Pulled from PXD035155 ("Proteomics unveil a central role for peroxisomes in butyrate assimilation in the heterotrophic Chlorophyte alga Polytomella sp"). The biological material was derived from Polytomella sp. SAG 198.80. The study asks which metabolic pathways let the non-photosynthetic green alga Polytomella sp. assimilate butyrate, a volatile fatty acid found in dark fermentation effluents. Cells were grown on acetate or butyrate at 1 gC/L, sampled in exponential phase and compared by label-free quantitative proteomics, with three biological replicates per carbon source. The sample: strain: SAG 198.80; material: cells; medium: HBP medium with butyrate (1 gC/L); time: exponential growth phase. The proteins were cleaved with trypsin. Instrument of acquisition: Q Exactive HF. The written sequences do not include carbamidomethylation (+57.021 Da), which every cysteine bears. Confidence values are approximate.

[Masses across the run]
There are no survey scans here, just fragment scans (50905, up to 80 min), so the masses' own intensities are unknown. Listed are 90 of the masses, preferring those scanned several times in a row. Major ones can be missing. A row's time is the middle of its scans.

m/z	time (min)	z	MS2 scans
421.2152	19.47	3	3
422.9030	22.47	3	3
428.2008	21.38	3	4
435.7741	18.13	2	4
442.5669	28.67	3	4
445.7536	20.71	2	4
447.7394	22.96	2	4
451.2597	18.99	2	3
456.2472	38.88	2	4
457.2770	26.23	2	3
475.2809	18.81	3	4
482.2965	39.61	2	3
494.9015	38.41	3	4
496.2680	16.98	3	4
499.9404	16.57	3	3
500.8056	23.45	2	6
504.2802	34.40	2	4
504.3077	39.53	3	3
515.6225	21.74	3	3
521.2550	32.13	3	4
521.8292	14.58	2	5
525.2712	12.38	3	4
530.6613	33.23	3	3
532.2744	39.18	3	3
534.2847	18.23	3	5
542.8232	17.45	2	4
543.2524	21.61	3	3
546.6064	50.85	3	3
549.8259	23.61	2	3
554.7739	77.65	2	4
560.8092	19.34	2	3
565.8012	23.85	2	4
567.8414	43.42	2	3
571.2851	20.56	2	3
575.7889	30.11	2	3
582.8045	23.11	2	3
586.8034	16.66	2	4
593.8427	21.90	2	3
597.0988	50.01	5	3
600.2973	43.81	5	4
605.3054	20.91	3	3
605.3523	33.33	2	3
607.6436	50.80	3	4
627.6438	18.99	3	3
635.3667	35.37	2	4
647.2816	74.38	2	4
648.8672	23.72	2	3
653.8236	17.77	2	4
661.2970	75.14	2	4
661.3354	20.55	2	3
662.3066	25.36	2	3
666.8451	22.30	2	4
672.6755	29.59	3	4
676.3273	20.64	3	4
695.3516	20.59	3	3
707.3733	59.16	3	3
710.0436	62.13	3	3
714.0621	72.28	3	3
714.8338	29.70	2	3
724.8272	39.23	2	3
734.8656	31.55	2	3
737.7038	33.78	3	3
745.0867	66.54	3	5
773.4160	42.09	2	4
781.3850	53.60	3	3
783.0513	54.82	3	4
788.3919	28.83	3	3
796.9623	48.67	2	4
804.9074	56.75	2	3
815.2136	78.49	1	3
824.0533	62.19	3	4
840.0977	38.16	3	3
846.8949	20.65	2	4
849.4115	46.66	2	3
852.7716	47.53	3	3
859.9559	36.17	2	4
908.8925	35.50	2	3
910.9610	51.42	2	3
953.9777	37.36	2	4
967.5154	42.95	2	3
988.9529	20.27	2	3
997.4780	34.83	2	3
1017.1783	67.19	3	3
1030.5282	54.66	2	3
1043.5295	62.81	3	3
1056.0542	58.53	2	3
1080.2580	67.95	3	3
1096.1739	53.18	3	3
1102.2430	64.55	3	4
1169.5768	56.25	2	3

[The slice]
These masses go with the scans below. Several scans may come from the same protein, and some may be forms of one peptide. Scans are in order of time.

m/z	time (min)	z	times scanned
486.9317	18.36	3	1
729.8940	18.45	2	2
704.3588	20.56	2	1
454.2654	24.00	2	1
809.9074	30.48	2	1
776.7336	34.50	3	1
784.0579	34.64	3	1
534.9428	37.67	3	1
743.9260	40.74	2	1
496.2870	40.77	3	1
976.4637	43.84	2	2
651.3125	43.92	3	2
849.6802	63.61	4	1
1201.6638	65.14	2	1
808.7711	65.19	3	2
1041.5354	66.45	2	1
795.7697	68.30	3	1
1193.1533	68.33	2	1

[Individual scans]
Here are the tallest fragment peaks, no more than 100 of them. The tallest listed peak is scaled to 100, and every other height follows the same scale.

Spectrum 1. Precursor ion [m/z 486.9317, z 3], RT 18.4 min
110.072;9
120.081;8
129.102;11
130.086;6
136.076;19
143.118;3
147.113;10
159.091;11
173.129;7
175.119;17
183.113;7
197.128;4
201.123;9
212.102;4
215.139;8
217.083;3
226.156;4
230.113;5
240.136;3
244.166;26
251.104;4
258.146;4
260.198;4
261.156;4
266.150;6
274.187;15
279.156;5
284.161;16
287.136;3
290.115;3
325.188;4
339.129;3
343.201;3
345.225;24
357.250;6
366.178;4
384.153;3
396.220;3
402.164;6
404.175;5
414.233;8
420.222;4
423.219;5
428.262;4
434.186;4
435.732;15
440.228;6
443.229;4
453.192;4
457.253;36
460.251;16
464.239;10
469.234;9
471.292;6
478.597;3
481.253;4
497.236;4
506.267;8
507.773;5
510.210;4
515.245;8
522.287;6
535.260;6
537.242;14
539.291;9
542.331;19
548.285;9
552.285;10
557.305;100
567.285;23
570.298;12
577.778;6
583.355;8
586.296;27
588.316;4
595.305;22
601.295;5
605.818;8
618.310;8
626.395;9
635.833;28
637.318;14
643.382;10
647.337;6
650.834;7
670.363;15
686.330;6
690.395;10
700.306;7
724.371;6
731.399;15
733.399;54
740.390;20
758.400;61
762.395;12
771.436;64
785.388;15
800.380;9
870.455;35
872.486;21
Ion assignments: 147.113 y1 +K, 244.166 y2 +P, 357.250 y3 +L, 471.292 y4 +N, 542.331 y5 +A, 643.382 y6 +T, 758.400 y7 +D, 215.139 b2 +LT, 343.201 b3 +Q, 414.233 b4 +A, 129.102 y1-H2O, 130.086 y1-NH3, 226.156 y2-H2O, 740.390 y7-H2O, 197.128 b2-H2O, 325.188 b3-H2O, 396.220 b4-H2O, 481.253 prec-NH3(3+)
Peptide call: LTQASSIDTANLPK (prob. 99%)
Source protein: Alpha-glucan water dikinase-like N-terminal Ig-like domain-containing protein (PPAR00522_LOCUS14156, A0A7S0V7M8, Polytomella parva)

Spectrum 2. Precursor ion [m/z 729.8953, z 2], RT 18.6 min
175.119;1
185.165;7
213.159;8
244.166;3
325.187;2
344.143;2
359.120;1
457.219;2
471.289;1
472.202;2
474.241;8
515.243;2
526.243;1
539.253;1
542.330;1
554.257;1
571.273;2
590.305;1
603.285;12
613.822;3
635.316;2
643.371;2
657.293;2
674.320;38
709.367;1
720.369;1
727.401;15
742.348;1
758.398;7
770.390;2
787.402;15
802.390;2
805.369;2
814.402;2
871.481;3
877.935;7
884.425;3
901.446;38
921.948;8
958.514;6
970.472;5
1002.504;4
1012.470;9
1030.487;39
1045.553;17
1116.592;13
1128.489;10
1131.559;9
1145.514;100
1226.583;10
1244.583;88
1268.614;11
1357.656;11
Same neutral mass as scan 1, at another charge and at about the same time. The peaks in common include scan 1's y2, y4, y5, y6 and y7.
Ion assignments: 244.166 y2 +PK, 471.289 y4 +NL, 542.330 y5 +A, 643.371 y6 +T, 758.398 y7 +D, 871.481 y8 +I, 958.514 y9 +S, 1045.553 y10 +S, 1116.592 y11 +A, 613.822 y12-H2O(2+), 325.187 b3-H2O, 571.273 b6-NH3, 970.472 b10-H2O
Peptide call: LTQASSIDTANLPK (prob. 90%)
Source protein: Alpha-glucan water dikinase-like N-terminal Ig-like domain-containing protein (PPAR00522_LOCUS14156, A0A7S0V7M8, Polytomella parva)

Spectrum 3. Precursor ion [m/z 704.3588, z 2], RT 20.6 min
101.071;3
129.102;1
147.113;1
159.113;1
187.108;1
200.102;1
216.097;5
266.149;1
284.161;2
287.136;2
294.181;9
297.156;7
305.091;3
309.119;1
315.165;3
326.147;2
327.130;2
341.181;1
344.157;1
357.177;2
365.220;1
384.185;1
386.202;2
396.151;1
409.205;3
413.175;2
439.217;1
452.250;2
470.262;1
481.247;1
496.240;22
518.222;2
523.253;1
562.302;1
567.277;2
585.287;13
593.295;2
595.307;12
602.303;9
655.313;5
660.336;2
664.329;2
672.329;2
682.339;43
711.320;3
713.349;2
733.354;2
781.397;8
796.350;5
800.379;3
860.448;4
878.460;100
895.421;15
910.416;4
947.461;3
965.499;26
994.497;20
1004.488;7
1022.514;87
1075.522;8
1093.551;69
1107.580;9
Ion assignments: 147.113 y1 +K, 294.181 y2 +F, 409.205 y3 +D, 496.240 y4 +S, 595.307 y5 +V, 682.339 y6 +S, 878.460 y8 +PV, 965.499 y9 +S, 1022.514 y10 +G, 1093.551 y11 +A, 187.108 b2 +VS, 315.165 b3 +Q, 386.202 b4 +A, 129.102 y1-H2O, 664.329 y6-H2O, 860.448 y8-H2O, 602.303 y12-H2O(2+), 297.156 b3-H2O, 159.113 a2, 200.102 internal QA, 216.097 internal SQ, 266.149 internal SPV-H2O, 284.161 internal SPV, 287.136 internal SQA, 341.181 internal GSPV, 344.157 internal SQAG, 470.262 internal PVSVS, 585.287 internal PVSVSD, 101.071 Q immonium
Peptide call: VSQAGSPVSVSDFK (prob. 99%)
Source protein: Alpha-glucan water dikinase-like N-terminal Ig-like domain-containing protein (PPAR00522_LOCUS14156, A0A7S0V7M8, Polytomella parva)

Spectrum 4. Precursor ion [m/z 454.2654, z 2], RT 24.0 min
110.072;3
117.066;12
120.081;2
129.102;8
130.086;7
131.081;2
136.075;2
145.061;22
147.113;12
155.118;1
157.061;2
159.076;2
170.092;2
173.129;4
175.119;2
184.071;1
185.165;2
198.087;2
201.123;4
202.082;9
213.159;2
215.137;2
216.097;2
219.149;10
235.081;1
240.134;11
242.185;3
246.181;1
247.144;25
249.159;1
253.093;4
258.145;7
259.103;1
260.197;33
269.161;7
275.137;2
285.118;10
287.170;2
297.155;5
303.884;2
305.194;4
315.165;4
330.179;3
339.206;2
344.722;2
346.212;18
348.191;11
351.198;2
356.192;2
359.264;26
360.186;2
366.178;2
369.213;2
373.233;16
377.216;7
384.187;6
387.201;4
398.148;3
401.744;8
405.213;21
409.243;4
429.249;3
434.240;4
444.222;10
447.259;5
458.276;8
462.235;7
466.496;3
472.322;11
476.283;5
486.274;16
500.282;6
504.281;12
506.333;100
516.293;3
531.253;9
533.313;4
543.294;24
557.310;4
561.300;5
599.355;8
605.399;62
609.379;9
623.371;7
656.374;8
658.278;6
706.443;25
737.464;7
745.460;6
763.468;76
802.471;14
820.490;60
Ion assignments: 147.113 y1 +K, 260.197 y2 +L, 359.264 y3 +V, 506.333 y4 +F, 605.399 y5 +V, 706.443 y6 +T, 763.468 y7 +G, 820.490 y8 +G, 145.061 b2 +SG, 202.082 b3 +G, 129.102 y1-H2O, 130.086 y1-NH3, 242.185 y2-H2O, 344.722 y6-H2O(2+), 745.460 y7-H2O, 373.233 y7-H2O(2+), 401.744 y8-H2O(2+), 184.071 b3-H2O, 285.118 b4-H2O, 384.187 b5-H2O, 531.253 b6-H2O, 117.066 a2, 131.081 internal GT-CO, 159.076 internal GT, 173.129 internal TV-CO, 185.165 internal VL-CO, 198.087 internal GGT-H2O, 201.123 internal TV, 213.159 internal VL, 216.097 internal GGT, 219.149 internal VF-CO, 240.134 internal GTV-H2O, 247.144 internal VF, 258.145 internal GTV, 315.165 internal GGTV, 330.179 internal TVF-H2O, 346.212 internal VFV, 348.191 internal TVF, 405.213 internal GTVF, 447.259 internal TVFV, 120.081 F immonium
Peptide call: SGGTVFVLK (prob. 99%)
Source protein: Alpha-glucan water dikinase-like N-terminal Ig-like domain-containing protein (PPAR00522_LOCUS14156, A0A7S0V7M8, Polytomella parva)

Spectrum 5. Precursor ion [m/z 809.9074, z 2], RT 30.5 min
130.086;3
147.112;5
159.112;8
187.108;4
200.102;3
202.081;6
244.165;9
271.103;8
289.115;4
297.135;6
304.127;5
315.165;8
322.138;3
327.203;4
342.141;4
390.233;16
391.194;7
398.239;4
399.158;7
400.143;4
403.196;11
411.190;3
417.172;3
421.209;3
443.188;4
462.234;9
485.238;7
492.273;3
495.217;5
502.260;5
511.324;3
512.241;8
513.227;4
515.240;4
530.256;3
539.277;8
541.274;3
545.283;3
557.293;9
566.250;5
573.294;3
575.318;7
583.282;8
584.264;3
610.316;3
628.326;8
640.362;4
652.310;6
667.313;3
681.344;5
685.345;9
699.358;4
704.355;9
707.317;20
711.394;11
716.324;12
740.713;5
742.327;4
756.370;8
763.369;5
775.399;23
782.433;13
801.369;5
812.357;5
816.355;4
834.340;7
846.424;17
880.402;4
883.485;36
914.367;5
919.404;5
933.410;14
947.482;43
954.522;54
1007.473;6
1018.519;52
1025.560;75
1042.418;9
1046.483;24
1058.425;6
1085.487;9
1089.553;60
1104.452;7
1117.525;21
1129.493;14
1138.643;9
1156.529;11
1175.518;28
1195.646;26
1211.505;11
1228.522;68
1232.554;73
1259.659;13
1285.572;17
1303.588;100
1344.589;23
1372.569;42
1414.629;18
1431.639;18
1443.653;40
Ion assignments: 147.112 y1 +K, 244.165 y2 +P, 391.194 y3 +M(+15.99), 462.234 y4 +A, 575.318 y5 +L, 704.355 y6 +E, 775.399 y7 +A, 846.424 y8 +A, 947.482 y9 +T, 1018.519 y10 +A, 1089.553 y11 +A, 545.283 y11(2+), 1259.659 y13 +GL, 202.081 b2 +SN, 289.115 b3 +S, 417.172 b5 +AG, 530.256 b6 +L, 130.086 y1-NH3, 327.203 y3-CH4SO, 398.239 y4-CH4SO, 511.324 y5-CH4SO, 640.362 y6-CH4SO, 782.433 y8-CH4SO, 883.485 y9-CH4SO, 954.522 y10-CH4SO, 1025.560 y11-CH4SO, 1138.643 y12-CH4SO, 271.103 b3-H2O, 342.141 b4-H2O, 399.158 b5-H2O, 400.143 b5-NH3, 512.241 b6-H2O, 513.227 b6-NH3, 583.282 b7-H2O, 584.264 b7-NH3, 502.260 a6, 315.165 internal AATA
Peptide call: SNSAGLAATAAELAM(+15.99)PK (prob. 99%)
Source protein: Alpha-glucan water dikinase-like N-terminal Ig-like domain-containing protein (PPAR00522_LOCUS14156, A0A7S0V7M8, Polytomella parva)

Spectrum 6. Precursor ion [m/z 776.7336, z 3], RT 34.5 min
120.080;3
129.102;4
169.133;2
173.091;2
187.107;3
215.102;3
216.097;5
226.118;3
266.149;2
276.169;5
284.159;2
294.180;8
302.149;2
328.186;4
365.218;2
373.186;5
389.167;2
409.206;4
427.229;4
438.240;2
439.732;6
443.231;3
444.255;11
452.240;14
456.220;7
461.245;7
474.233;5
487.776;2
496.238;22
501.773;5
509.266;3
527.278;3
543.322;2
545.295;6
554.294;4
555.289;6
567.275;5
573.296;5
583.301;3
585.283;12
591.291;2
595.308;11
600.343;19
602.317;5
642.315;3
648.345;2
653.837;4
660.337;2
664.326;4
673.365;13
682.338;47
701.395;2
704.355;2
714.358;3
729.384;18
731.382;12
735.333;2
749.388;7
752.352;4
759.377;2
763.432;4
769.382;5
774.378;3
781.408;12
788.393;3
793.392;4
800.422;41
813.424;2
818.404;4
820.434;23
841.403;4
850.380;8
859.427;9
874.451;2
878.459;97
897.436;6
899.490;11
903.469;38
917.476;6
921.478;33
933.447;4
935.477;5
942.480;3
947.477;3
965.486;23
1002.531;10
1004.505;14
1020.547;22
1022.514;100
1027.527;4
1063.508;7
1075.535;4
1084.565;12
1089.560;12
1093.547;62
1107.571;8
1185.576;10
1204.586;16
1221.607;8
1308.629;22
Compared with scan 3, the neutral mass is about 920.48 Da heavier. Shared peaks include scan 3's y3, y4, y5, y6, y8, y9, y10 and y11. Moved by the same mass: that scan's b2 to 1107.571 (b10 here).
Ion assignments: 294.180 y2 +FK, 409.206 y3 +D, 496.238 y4 +S, 595.308 y5 +V, 682.338 y6 +S, 781.408 y7 +V, 878.459 y8 +P, 439.732 y8(2+), 965.486 y9 +S, 1022.514 y10 +G, 1093.547 y11 +A, 1221.607 y12 +Q, 1308.629 y13 +S, 704.355 y14(2+) +V, 173.091 b2 +AT, 673.365 b6, 820.434 b7 +F, 921.478 b8 +T, 461.245 b8(2+), 1020.547 b9 +V, 1107.571 b10 +S, 554.294 b10(2+), 653.837 b12(2+) +QA, 129.102 y1-H2O, 276.169 y2-H2O, 664.326 y6-H2O, 947.477 y9-H2O, 1004.505 y10-H2O, 1075.535 y11-H2O, 1204.586 y12-NH3, 302.149 b3-H2O, 903.469 b8-H2O, 452.240 b8-H2O(2+), 1002.531 b9-H2O, 501.773 b9-H2O(2+), 1089.560 b10-H2O, 545.295 b10-H2O(2+), 187.107 internal VS, 216.097 internal SQ, 226.118 internal PQ, 266.149 internal SPV-H2O, 284.159 internal SPV, 373.186 internal PQF, 389.167 internal SVSD, 474.233 internal PQFT, 573.296 internal PQFTV, 585.283 internal PVSVSD, 660.337 internal PQFTVS, 120.080 F immonium
Peptide call: ATFKPQFTVSQAGSPVSVSDFK (prob. 99%)
Source protein: Alpha-glucan water dikinase-like N-terminal Ig-like domain-containing protein (PPAR00522_LOCUS14156, A0A7S0V7M8, Polytomella parva)

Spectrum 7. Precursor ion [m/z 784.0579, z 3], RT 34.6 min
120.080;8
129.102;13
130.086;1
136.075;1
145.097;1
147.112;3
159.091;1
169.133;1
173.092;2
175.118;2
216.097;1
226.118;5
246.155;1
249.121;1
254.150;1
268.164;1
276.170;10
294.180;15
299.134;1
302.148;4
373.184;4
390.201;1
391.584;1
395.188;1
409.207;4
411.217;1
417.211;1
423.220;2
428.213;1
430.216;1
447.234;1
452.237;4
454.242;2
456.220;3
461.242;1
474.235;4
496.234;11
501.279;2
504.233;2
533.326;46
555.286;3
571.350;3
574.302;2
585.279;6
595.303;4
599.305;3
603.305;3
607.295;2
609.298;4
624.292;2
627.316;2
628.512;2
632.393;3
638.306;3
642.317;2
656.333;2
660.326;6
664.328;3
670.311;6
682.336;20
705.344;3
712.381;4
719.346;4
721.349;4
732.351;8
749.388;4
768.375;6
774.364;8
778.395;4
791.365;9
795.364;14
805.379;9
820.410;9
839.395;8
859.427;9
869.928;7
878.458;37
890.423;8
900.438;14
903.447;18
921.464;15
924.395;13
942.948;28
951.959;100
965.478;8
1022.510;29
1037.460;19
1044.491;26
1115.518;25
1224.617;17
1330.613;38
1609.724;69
Ion assignments: none
Peptide call: no confident match

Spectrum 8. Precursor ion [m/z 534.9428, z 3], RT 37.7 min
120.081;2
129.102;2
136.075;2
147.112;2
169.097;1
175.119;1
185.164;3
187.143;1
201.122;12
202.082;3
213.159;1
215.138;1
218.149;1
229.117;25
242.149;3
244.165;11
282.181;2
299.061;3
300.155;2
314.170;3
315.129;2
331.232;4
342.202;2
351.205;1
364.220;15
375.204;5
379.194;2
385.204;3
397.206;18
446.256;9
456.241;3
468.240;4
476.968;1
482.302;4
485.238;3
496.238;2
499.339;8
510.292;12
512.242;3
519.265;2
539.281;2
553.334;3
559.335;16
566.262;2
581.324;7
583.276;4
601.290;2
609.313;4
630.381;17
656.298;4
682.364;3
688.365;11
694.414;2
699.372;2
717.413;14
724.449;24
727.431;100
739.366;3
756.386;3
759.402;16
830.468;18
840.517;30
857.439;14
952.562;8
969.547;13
Relative to scan 5, this peptide measures about 15.99 Da lighter. The peaks in common include scan 5's b2, y1 and y2. Shifted by that mass: scan 5's y3 to 375.204, y6 to 688.365, y7 to 759.402.
Ion assignments: 147.112 y1 +K, 244.165 y2 +P, 375.204 y3 +M, 688.365 y6 +ELA, 759.402 y7 +A, 202.082 b2 +SN, 601.290 b7, 129.102 y1-H2O, 512.242 b6-H2O, 583.276 b7-H2O
Peptide call: SNSAGLAATAAELAMPK (prob. 90%)
Source protein: Alpha-glucan water dikinase-like N-terminal Ig-like domain-containing protein (PPAR00522_LOCUS14156, A0A7S0V7M8, Polytomella parva)

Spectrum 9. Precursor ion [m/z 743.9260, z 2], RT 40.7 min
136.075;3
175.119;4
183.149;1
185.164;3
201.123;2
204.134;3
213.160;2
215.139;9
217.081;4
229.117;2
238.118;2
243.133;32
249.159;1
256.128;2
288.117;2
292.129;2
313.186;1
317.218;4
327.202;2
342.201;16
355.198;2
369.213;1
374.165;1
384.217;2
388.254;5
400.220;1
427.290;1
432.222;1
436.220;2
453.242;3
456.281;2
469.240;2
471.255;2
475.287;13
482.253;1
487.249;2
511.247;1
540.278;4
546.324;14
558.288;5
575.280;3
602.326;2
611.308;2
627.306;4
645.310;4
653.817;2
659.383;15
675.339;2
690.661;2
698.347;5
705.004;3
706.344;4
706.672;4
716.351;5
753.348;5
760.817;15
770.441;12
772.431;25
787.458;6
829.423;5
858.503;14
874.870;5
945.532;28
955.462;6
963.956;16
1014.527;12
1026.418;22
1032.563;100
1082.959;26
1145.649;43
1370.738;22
Ion assignments: 204.134 y2 +GK, 317.218 y3 +L, 388.254 y4 +A, 475.287 y5 +S, 546.324 y6 +A, 787.458 y8 +QL, 858.503 y9 +A, 945.532 y10 +S, 1032.563 y11 +S, 1145.649 y12 +L, 243.133 b2 +LE, 342.201 b3 +V, 770.441 y8-NH3, 215.139 a2, 185.164 internal VL-CO, 201.123 internal LS, 213.160 internal VL, 229.117 internal EV, 313.186 internal AQL, 374.165 internal SSAQ, 400.220 internal SAQL
Peptide call: LEVLSSAQLASALGK (prob. 99%)
Source protein: Alpha-glucan water dikinase-like N-terminal Ig-like domain-containing protein (PPAR00522_LOCUS14156, A0A7S0V7M8, Polytomella parva)

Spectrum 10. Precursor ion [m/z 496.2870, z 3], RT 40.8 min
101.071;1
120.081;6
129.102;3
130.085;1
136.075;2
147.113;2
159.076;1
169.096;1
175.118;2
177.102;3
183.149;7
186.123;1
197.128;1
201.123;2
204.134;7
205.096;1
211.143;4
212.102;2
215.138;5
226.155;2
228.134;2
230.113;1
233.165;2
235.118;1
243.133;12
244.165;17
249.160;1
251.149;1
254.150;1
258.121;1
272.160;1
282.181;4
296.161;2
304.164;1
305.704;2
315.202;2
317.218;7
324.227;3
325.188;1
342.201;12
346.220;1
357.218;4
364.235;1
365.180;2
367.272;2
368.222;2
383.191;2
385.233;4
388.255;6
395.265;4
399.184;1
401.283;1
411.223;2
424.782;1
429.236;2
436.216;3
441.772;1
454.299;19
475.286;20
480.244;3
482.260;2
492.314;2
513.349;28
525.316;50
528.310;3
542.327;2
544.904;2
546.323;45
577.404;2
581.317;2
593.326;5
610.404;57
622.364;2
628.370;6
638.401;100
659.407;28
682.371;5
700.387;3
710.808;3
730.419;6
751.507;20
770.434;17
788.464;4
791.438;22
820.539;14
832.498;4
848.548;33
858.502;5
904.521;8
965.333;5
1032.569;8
Same neutral mass as scan 9, in a different charge state and at about the same time. Recurring here: scan 9's b3, y2, y3, y4, y5, y6, y9 and y11.
Ion assignments: 147.113 y1 +K, 204.134 y2 +G, 317.218 y3 +L, 388.255 y4 +A, 475.286 y5 +S, 546.323 y6 +A, 659.407 y7 +L, 858.502 y9 +AQ, 1032.569 y11 +SS, 243.133 b2 +LE, 342.201 b3 +V, 700.387 b7, 129.102 y1-H2O, 130.085 y1-NH3, 186.123 y2-H2O, 528.310 y6-H2O, 770.434 y8-NH3, 385.233 y8-H2O(2+), 682.371 b7-H2O, 215.138 a2, 212.102 internal ASA-H2O, 230.113 internal ASA, 254.150 internal LAS-H2O, 272.160 internal LAS, 429.236 internal EVLS, 101.071 Q immonium
Peptide call: LEVLSSAQLASALGK (prob. 99%)
Source protein: Alpha-glucan water dikinase-like N-terminal Ig-like domain-containing protein (PPAR00522_LOCUS14156, A0A7S0V7M8, Polytomella parva)
Likely co-fragmented peptide: SLRPAIPLLAPLPK (3+), giving 201.123 b2, 244.165 y2, 454.299 y4, 525.316 b5, 638.401 b6, 751.507 y7

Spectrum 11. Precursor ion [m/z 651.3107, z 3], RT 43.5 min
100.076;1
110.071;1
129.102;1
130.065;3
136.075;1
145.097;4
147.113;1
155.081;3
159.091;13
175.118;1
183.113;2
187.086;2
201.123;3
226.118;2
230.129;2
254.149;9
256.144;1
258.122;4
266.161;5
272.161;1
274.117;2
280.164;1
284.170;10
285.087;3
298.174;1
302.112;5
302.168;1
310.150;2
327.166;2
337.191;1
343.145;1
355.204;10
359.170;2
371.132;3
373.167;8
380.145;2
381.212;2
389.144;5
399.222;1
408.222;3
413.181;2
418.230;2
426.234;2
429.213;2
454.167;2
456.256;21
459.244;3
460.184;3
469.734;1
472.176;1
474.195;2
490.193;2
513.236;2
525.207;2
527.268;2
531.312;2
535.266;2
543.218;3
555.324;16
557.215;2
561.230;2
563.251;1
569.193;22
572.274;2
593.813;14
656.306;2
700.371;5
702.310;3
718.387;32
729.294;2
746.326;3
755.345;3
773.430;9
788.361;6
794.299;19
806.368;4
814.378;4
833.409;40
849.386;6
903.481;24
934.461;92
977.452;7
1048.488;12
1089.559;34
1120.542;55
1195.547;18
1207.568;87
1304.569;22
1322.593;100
Ion assignments: 147.113 y1 +K, 284.170 y2 +H, 355.204 y3 +A, 456.256 y4 +T, 555.324 y5 +V, 718.387 y6 +Y, 833.409 y7 +D, 934.461 y8 +T, 1120.542 y9 +W, 1207.568 y10 +S, 1322.593 y11 +D, 272.161 b3 +ATV, 129.102 y1-H2O, 266.161 y2-H2O, 700.371 y6-H2O, 1304.569 y11-H2O, 746.326 y12-NH3(2+), 155.081 b2-H2O, 254.149 b3-H2O, 426.234 b5-H2O, 814.378 b8-H2O, 145.097 a2, 183.113 internal TV-H2O, 201.123 internal TV, 230.129 internal AW-CO, 258.122 internal AW, 274.117 internal SW, 302.112 internal WD, 310.150 internal TAH, 359.170 internal TAW, 371.132 internal WDS-H2O, 380.145 internal TDY, 389.144 internal WDS, 460.184 internal AWDS, 474.195 internal TAWD, 490.193 internal DSWT, 110.071 H immonium, 136.075 Y immonium, 159.091 W immonium
Peptide call: ATVTAWDSWTDYVTAHK (prob. 99%)
Source protein: Alpha-glucan water dikinase-like N-terminal Ig-like domain-containing protein (PPAR00522_LOCUS14156, A0A7S0V7M8, Polytomella parva)

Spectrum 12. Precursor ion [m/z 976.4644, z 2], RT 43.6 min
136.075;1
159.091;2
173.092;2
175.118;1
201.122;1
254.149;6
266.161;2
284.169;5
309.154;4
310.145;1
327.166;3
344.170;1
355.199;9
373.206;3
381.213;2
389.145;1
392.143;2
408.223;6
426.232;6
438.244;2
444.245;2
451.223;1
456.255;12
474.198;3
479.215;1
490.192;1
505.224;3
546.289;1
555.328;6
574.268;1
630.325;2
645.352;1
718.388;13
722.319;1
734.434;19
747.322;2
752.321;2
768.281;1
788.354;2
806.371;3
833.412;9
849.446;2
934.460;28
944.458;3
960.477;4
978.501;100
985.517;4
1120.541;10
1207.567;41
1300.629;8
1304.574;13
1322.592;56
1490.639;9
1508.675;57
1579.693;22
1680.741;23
Same neutral mass as scan 11, at another charge and at about the same time. Recurring here: scan 11's y4, y5, y6, y7, y8, y9, y10 and y11.
Ion assignments: 284.169 y2 +HK, 456.255 y4 +TA, 555.328 y5 +V, 718.388 y6 +Y, 833.412 y7 +D, 934.460 y8 +T, 1120.541 y9 +W, 1207.567 y10 +S, 1322.592 y11 +D, 1508.675 y12 +W, 1579.693 y13 +A, 1680.741 y14 +T, 173.092 b2 +AT, 373.206 b4 +VT, 444.245 b5 +A, 630.325 b6 +W, 266.161 y2-H2O, 438.244 y4-H2O, 1304.574 y11-H2O, 254.149 b3-H2O, 355.199 b4-H2O, 426.232 b5-H2O, 201.122 internal TV, 389.145 internal WDS, 474.198 internal TAWD, 479.215 internal TDYV, 490.192 internal DSWT, 136.075 Y immonium, 159.091 W immonium
Peptide call: ATVTAWDSWTDYVTAHK (prob. 99%)
Source protein: Alpha-glucan water dikinase-like N-terminal Ig-like domain-containing protein (PPAR00522_LOCUS14156, A0A7S0V7M8, Polytomella parva)

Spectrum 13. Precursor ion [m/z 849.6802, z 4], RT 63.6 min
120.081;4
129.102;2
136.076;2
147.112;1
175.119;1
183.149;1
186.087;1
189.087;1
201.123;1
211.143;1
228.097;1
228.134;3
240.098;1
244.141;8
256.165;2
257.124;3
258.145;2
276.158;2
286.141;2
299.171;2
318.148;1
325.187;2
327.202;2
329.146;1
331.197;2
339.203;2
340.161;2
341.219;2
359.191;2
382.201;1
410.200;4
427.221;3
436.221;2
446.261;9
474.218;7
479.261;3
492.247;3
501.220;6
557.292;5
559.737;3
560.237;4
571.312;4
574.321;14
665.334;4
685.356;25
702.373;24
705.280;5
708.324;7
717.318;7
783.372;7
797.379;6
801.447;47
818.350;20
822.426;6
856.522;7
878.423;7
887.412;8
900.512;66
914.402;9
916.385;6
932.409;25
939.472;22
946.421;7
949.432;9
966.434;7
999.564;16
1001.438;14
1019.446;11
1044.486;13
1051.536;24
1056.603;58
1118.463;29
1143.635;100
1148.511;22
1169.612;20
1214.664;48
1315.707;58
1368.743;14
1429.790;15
Ion assignments: 147.112 y1 +K, 276.158 y2 +E, 446.261 y4 +GL, 574.321 y5 +Q, 702.373 y6 +Q, 801.447 y7 +V, 900.512 y8 +V, 999.564 y9 +V, 1056.603 y10 +G, 1143.635 y11 +S, 1214.664 y12 +A, 1315.707 y13 +T, 189.087 b2 +TS, 359.191 b4 +GL, 474.218 b5 +D, 705.280 b7 +CA, 932.409 b9 +NI, 1019.446 b10 +S, 129.102 y1-H2O, 258.145 y2-H2O, 557.292 y5-NH3, 685.356 y6-NH3, 228.097 b3-H2O, 914.402 b9-H2O, 1001.438 b10-H2O, 1148.511 b11-H2O, 331.197 a4, 186.087 internal AN, 201.123 internal IS, 228.134 internal NI, 256.165 internal AAL, 257.124 internal QQ, 286.141 internal GLD, 299.171 internal ANI, 327.202 internal VVQ, 120.081 F immonium
Peptide call: TSGLDCANISFTTTEINAALTASGVVVQQGLEK (prob. 99%)
Source protein: Alpha-glucan water dikinase-like N-terminal Ig-like domain-containing protein (PPAR00522_LOCUS14156, A0A7S0V7M8, Polytomella parva)

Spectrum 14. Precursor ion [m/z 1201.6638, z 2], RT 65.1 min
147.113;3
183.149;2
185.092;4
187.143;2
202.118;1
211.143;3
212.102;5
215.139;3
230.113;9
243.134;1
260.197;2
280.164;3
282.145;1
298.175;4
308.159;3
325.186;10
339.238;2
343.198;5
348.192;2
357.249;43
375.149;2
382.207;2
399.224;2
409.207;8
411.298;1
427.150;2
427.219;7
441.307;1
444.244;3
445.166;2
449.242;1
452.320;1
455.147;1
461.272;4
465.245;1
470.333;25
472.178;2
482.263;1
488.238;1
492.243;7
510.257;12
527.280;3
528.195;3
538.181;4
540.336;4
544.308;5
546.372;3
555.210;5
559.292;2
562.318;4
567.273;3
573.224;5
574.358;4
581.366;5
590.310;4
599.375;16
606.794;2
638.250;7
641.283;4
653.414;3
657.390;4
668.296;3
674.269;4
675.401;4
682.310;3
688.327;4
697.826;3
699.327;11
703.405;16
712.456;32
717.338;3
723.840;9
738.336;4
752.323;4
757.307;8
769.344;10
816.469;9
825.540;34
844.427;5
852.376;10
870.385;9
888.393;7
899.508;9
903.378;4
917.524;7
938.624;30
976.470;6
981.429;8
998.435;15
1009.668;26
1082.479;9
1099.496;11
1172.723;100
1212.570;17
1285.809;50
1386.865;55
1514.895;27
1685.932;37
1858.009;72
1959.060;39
Ion assignments: 147.113 y1 +K, 260.197 y2 +L, 357.249 y3 +P, 470.333 y4 +L, 599.375 y5 +E, 712.456 y6 +L, 825.540 y7 +L, 938.624 y8 +L, 1009.668 y9 +A, 1172.723 y10 +Y, 1285.809 y11 +I, 1386.865 y12 +T, 1514.895 y13 +Q, 1858.009 y17, 1959.060 y18 +T, 230.113 b2 +QT, 343.198 b3 +L, 444.244 b4 +T, 717.338 b7 +TGD, 888.393 b9 +GN, 339.238 y3-H2O, 452.320 y4-H2O, 581.366 y5-H2O, 212.102 b2-H2O, 325.186 b3-H2O, 427.219 b4-NH3, 527.280 b5-H2O, 699.327 b7-H2O, 870.385 b9-H2O, 998.435 b10-H2O, 1099.496 b11-H2O, 1212.570 b12-H2O, 202.118 a2, 183.149 internal LP-CO, 187.143 internal TL-CO, 211.143 internal LP, 215.139 internal TL, 243.134 internal LE, 348.192 internal IYA, 375.149 internal TTGD, 411.298 internal ALLL, 461.272 internal IYAL
Peptide call: QTLTTGDGNQTIYALLLELPLK (prob. 99%)
Source protein: Alpha-glucan water dikinase-like N-terminal Ig-like domain-containing protein (PPAR00522_LOCUS14156, A0A7S0V7M8, Polytomella parva)

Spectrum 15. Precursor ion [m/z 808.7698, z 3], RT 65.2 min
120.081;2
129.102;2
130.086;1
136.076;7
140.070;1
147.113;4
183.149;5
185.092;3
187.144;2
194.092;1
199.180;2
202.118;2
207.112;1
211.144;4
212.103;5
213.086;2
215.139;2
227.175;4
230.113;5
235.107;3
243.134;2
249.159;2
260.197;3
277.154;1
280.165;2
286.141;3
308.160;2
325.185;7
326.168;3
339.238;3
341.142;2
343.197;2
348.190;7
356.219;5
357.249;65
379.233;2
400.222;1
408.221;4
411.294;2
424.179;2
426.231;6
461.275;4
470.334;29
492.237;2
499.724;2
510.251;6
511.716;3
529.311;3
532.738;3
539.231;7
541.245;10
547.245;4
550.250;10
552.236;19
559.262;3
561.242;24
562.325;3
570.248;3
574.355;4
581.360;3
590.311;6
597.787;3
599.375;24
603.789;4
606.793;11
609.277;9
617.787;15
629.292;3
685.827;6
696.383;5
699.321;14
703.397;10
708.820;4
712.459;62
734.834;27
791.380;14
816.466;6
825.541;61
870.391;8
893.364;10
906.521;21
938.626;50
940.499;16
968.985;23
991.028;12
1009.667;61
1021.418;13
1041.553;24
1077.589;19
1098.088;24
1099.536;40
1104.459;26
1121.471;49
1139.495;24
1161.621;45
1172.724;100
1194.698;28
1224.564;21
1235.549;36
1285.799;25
Relative to scan 14, this peptide measures about 21.97 Da heavier. Shared peaks include that scan's y4, y5, y6, y7, y8, y9, y10 and y11.
Ion assignments: 147.113 y1 +K, 260.197 y2 +L, 357.249 y3 +P, 470.334 y4 +L, 599.375 y5 +E, 712.459 y6 +L, 825.541 y7 +L, 938.626 y8 +L, 1009.667 y9 +A, 1172.724 y10 +Y, 1285.799 y11 +I, 940.499 y17(2+), 991.028 y18(2+) +T, 1041.553 y19(2+) +T, 1098.088 y20(2+) +L, 230.113 b2 +QT, 343.197 b3 +L, 1139.495 b11, 129.102 y1-H2O, 130.086 y1-NH3, 339.238 y3-H2O, 581.360 y5-H2O, 212.103 b2-H2O, 213.086 b2-NH3, 325.185 b3-H2O, 326.168 b3-NH3, 426.231 b4-H2O, 893.364 b9-NH3, 1021.418 b10-NH3, 1121.471 b11-H2O, 1235.549 b12-NH3, 202.118 a2, 183.149 internal LP-CO, 187.144 internal TL-CO, 199.180 internal LL-CO, 207.112 internal YA-CO, 211.144 internal LP, 215.139 internal TL, 227.175 internal LL, 235.107 internal YA, 243.134 internal LE, 249.159 internal IY-CO, 277.154 internal IY, 348.190 internal IYA, 356.219 internal LLE, 411.294 internal ALLL, 461.275 internal IYAL, 136.076 Y immonium
Peptide call: QTLTTGDGNQTIYALLLELPLK and a sodium ion in place of a proton (+21.982 Da), position not fixed by the fragments (prob. 90%)
Source protein: Alpha-glucan water dikinase-like N-terminal Ig-like domain-containing protein (PPAR00522_LOCUS14156, A0A7S0V7M8, Polytomella parva)

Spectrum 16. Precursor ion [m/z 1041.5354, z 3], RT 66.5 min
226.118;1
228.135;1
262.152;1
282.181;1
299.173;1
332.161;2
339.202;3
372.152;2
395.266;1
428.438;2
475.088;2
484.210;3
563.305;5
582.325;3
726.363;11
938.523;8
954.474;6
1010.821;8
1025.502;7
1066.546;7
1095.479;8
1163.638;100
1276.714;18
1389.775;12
Ion assignments: 563.305 y5, 726.363 y6 +Y, 938.523 y8 +LV, 1163.638 y10 +PQ, 582.325 y10(2+), 1276.714 y11 +L, 1389.775 y12 +I, 299.173 b3 +LAN, 226.118 internal PQ, 228.135 internal VQ, 339.202 internal LPQ, 372.152 internal QNE
Peptide call: LANYSDDLAEAVVQNEILPQLVYSLSEK at M+1 (prob. 80%); alternatively LANYSDDLAEAVVQN(+0.98)EILPQLVYSLSEK (prob. 5%); alternatively anything else (prob. 15%)
Either deamidation, or the instrument picked a heavier isotope.
Source protein: Sperm-associated antigen 6 (PPAR00522_LOCUS18693, A0A7S0VEK3, Polytomella parva)

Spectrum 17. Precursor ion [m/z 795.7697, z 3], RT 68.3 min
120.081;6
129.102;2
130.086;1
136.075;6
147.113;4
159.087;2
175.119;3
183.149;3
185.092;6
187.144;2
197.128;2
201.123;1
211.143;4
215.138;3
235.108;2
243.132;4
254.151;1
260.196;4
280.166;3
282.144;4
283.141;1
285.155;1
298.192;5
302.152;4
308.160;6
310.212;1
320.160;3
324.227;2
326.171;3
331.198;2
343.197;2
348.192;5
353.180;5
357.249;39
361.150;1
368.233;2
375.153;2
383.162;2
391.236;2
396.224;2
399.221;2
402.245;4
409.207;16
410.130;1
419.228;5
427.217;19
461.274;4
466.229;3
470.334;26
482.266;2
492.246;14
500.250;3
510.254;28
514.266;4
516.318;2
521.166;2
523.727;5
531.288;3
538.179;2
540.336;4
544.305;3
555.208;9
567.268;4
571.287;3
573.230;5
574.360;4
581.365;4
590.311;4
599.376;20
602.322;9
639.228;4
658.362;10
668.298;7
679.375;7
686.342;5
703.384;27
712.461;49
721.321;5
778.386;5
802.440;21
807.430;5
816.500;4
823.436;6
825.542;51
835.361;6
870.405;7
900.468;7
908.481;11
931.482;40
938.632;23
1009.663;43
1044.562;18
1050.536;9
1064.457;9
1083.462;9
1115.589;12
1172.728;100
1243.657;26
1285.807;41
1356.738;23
Against scan 14, the neutral mass is about 17.03 Da lighter. Shared peaks include scan 14's y4, y5, y6, y7, y8, y9, y10 and y11. Moved by the same mass: that scan's b3 to 326.171, b4 to 427.217.
Ion assignments: 147.113 y1 +K, 260.196 y2 +L, 357.249 y3 +P, 470.334 y4 +L, 599.376 y5 +E, 712.461 y6 +L, 825.542 y7 +L, 938.632 y8 +L, 1009.663 y9 +A, 1172.728 y10 +Y, 1285.807 y11 +I, 326.171 b3 +(-17.03)-QTL, 427.217 b4 +T, 129.102 y1-H2O, 130.086 y1-NH3, 581.365 y5-H2O, 308.160 b3-H2O, 409.207 b4-H2O, 510.254 b5-H2O, 1083.462 b11-NH3, 185.092 a2, 399.221 a4, 183.149 internal LP-CO, 187.144 internal TL-CO, 197.128 internal TL-H2O, 211.143 internal LP, 215.138 internal TL, 235.108 internal YA, 243.132 internal LE, 324.227 internal LPL, 343.197 internal QTI, 348.192 internal IYA, 375.153 internal TTGD, 461.274 internal IYAL, 136.075 Y immonium
Peptide call: (-17.03)-QTLTTGDGNQTIYALLLELPLK (prob. 99%)
Source protein: Alpha-glucan water dikinase-like N-terminal Ig-like domain-containing protein (PPAR00522_LOCUS14156, A0A7S0V7M8, Polytomella parva)

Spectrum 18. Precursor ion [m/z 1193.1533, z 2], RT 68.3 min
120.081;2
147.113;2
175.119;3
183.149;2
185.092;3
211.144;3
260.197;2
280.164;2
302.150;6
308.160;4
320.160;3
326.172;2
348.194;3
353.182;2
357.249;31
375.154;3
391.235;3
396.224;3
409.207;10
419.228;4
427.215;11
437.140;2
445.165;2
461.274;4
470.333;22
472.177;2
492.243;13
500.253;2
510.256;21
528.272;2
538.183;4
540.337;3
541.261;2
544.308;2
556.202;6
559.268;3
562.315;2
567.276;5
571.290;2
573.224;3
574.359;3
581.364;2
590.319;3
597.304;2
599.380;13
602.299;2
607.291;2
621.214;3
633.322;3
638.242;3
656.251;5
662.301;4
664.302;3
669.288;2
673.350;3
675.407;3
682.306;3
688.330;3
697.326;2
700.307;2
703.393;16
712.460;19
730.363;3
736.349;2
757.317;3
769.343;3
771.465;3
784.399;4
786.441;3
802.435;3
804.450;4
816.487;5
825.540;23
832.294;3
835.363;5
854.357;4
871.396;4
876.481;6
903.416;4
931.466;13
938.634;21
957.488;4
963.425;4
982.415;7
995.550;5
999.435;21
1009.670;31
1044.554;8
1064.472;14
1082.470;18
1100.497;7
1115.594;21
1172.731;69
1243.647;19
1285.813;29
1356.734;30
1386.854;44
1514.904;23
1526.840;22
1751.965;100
The same neutral mass as scan 17, at another charge and at about the same time. Recurring here: that scan's y4, y5, y6, y7, y8, y9, y10 and y11.
Ion assignments: 147.113 y1 +K, 260.197 y2 +L, 357.249 y3 +P, 470.333 y4 +L, 599.380 y5 +E, 712.460 y6 +L, 825.540 y7 +L, 938.634 y8 +L, 1009.670 y9 +A, 1172.731 y10 +Y, 1285.813 y11 +I, 1386.854 y12 +T, 1514.904 y13 +Q, 326.172 b3 +(-17.03)-QTL, 427.215 b4 +T, 528.272 b5 +T, 700.307 b7 +GD, 871.396 b9 +GN, 999.435 b10 +Q, 1100.497 b11 +T, 581.364 y5-H2O, 308.160 b3-H2O, 409.207 b4-H2O, 510.256 b5-H2O, 567.276 b6-H2O, 682.306 b7-H2O, 854.357 b9-NH3, 982.415 b10-NH3, 1082.470 b11-H2O, 185.092 a2, 183.149 internal LP-CO, 211.144 internal LP, 348.194 internal IYA, 375.154 internal TTGD, 461.274 internal IYAL
Peptide call: (-17.03)-QTLTTGDGNQTIYALLLELPLK (prob. 99%)
Source protein: Alpha-glucan water dikinase-like N-terminal Ig-like domain-containing protein (PPAR00522_LOCUS14156, A0A7S0V7M8, Polytomella parva)

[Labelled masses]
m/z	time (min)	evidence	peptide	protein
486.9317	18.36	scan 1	LTQASSIDTANLPK	Alpha-glucan water dikinase-like N-terminal Ig-like domain-containing protein (A0A7S0V7M8)
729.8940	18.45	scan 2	LTQASSIDTANLPK	Alpha-glucan water dikinase-like N-terminal Ig-like domain-containing protein (A0A7S0V7M8)
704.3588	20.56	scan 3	VSQAGSPVSVSDFK	Alpha-glucan water dikinase-like N-terminal Ig-like domain-containing protein (A0A7S0V7M8)
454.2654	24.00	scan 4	SGGTVFVLK	Alpha-glucan water dikinase-like N-terminal Ig-like domain-containing protein (A0A7S0V7M8)
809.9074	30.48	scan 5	SNSAGLAATAAELAM(+15.99)PK	Alpha-glucan water dikinase-like N-terminal Ig-like domain-containing protein (A0A7S0V7M8)
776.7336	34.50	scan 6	ATFKPQFTVSQAGSPVSVSDFK	Alpha-glucan water dikinase-like N-terminal Ig-like domain-containing protein (A0A7S0V7M8)
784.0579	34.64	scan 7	unassigned	-
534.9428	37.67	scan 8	SNSAGLAATAAELAMPK	Alpha-glucan water dikinase-like N-terminal Ig-like domain-containing protein (A0A7S0V7M8)
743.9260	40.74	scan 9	LEVLSSAQLASALGK	Alpha-glucan water dikinase-like N-terminal Ig-like domain-containing protein (A0A7S0V7M8)
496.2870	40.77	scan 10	LEVLSSAQLASALGK	Alpha-glucan water dikinase-like N-terminal Ig-like domain-containing protein (A0A7S0V7M8)
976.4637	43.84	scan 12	ATVTAWDSWTDYVTAHK	Alpha-glucan water dikinase-like N-terminal Ig-like domain-containing protein (A0A7S0V7M8)
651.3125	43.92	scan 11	ATVTAWDSWTDYVTAHK	Alpha-glucan water dikinase-like N-terminal Ig-like domain-containing protein (A0A7S0V7M8)
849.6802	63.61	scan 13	TSGLDCANISFTTTEINAALTASGVVVQQGLEK	Alpha-glucan water dikinase-like N-terminal Ig-like domain-containing protein (A0A7S0V7M8)
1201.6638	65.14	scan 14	QTLTTGDGNQTIYALLLELPLK	Alpha-glucan water dikinase-like N-terminal Ig-like domain-containing protein (A0A7S0V7M8)
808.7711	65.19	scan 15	QTLTTGDGNQTIYALLLELPLK plus a sodium ion in place of a proton (+21.982 Da), site not determined	Alpha-glucan water dikinase-like N-terminal Ig-like domain-containing protein (A0A7S0V7M8)
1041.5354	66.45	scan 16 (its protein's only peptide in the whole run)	LANYSDDLAEAVVQNEILPQLVYSLSEK at M+1 (uncertain)	Sperm-associated antigen 6 (A0A7S0VEK3) (rests on one peptide)
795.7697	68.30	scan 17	(-17.03)-QTLTTGDGNQTIYALLLELPLK	Alpha-glucan water dikinase-like N-terminal Ig-like domain-containing protein (A0A7S0V7M8)
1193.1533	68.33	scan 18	(-17.03)-QTLTTGDGNQTIYALLLELPLK	Alpha-glucan water dikinase-like N-terminal Ig-like domain-containing protein (A0A7S0V7M8)

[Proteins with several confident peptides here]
- Scans 1, 2, 3, 4, 5, 6, 8, 9, 10, 11, 12, 13, 14, 15, 17 and 18: 9 peptides of Alpha-glucan water dikinase-like N-terminal Ig-like domain-containing protein (PPAR00522_LOCUS14156, A0A7S0V7M8, Polytomella parva). These scans cover residues 34-67, 78-113, 119-166, 231-252 and 257-265 of its 296 residues.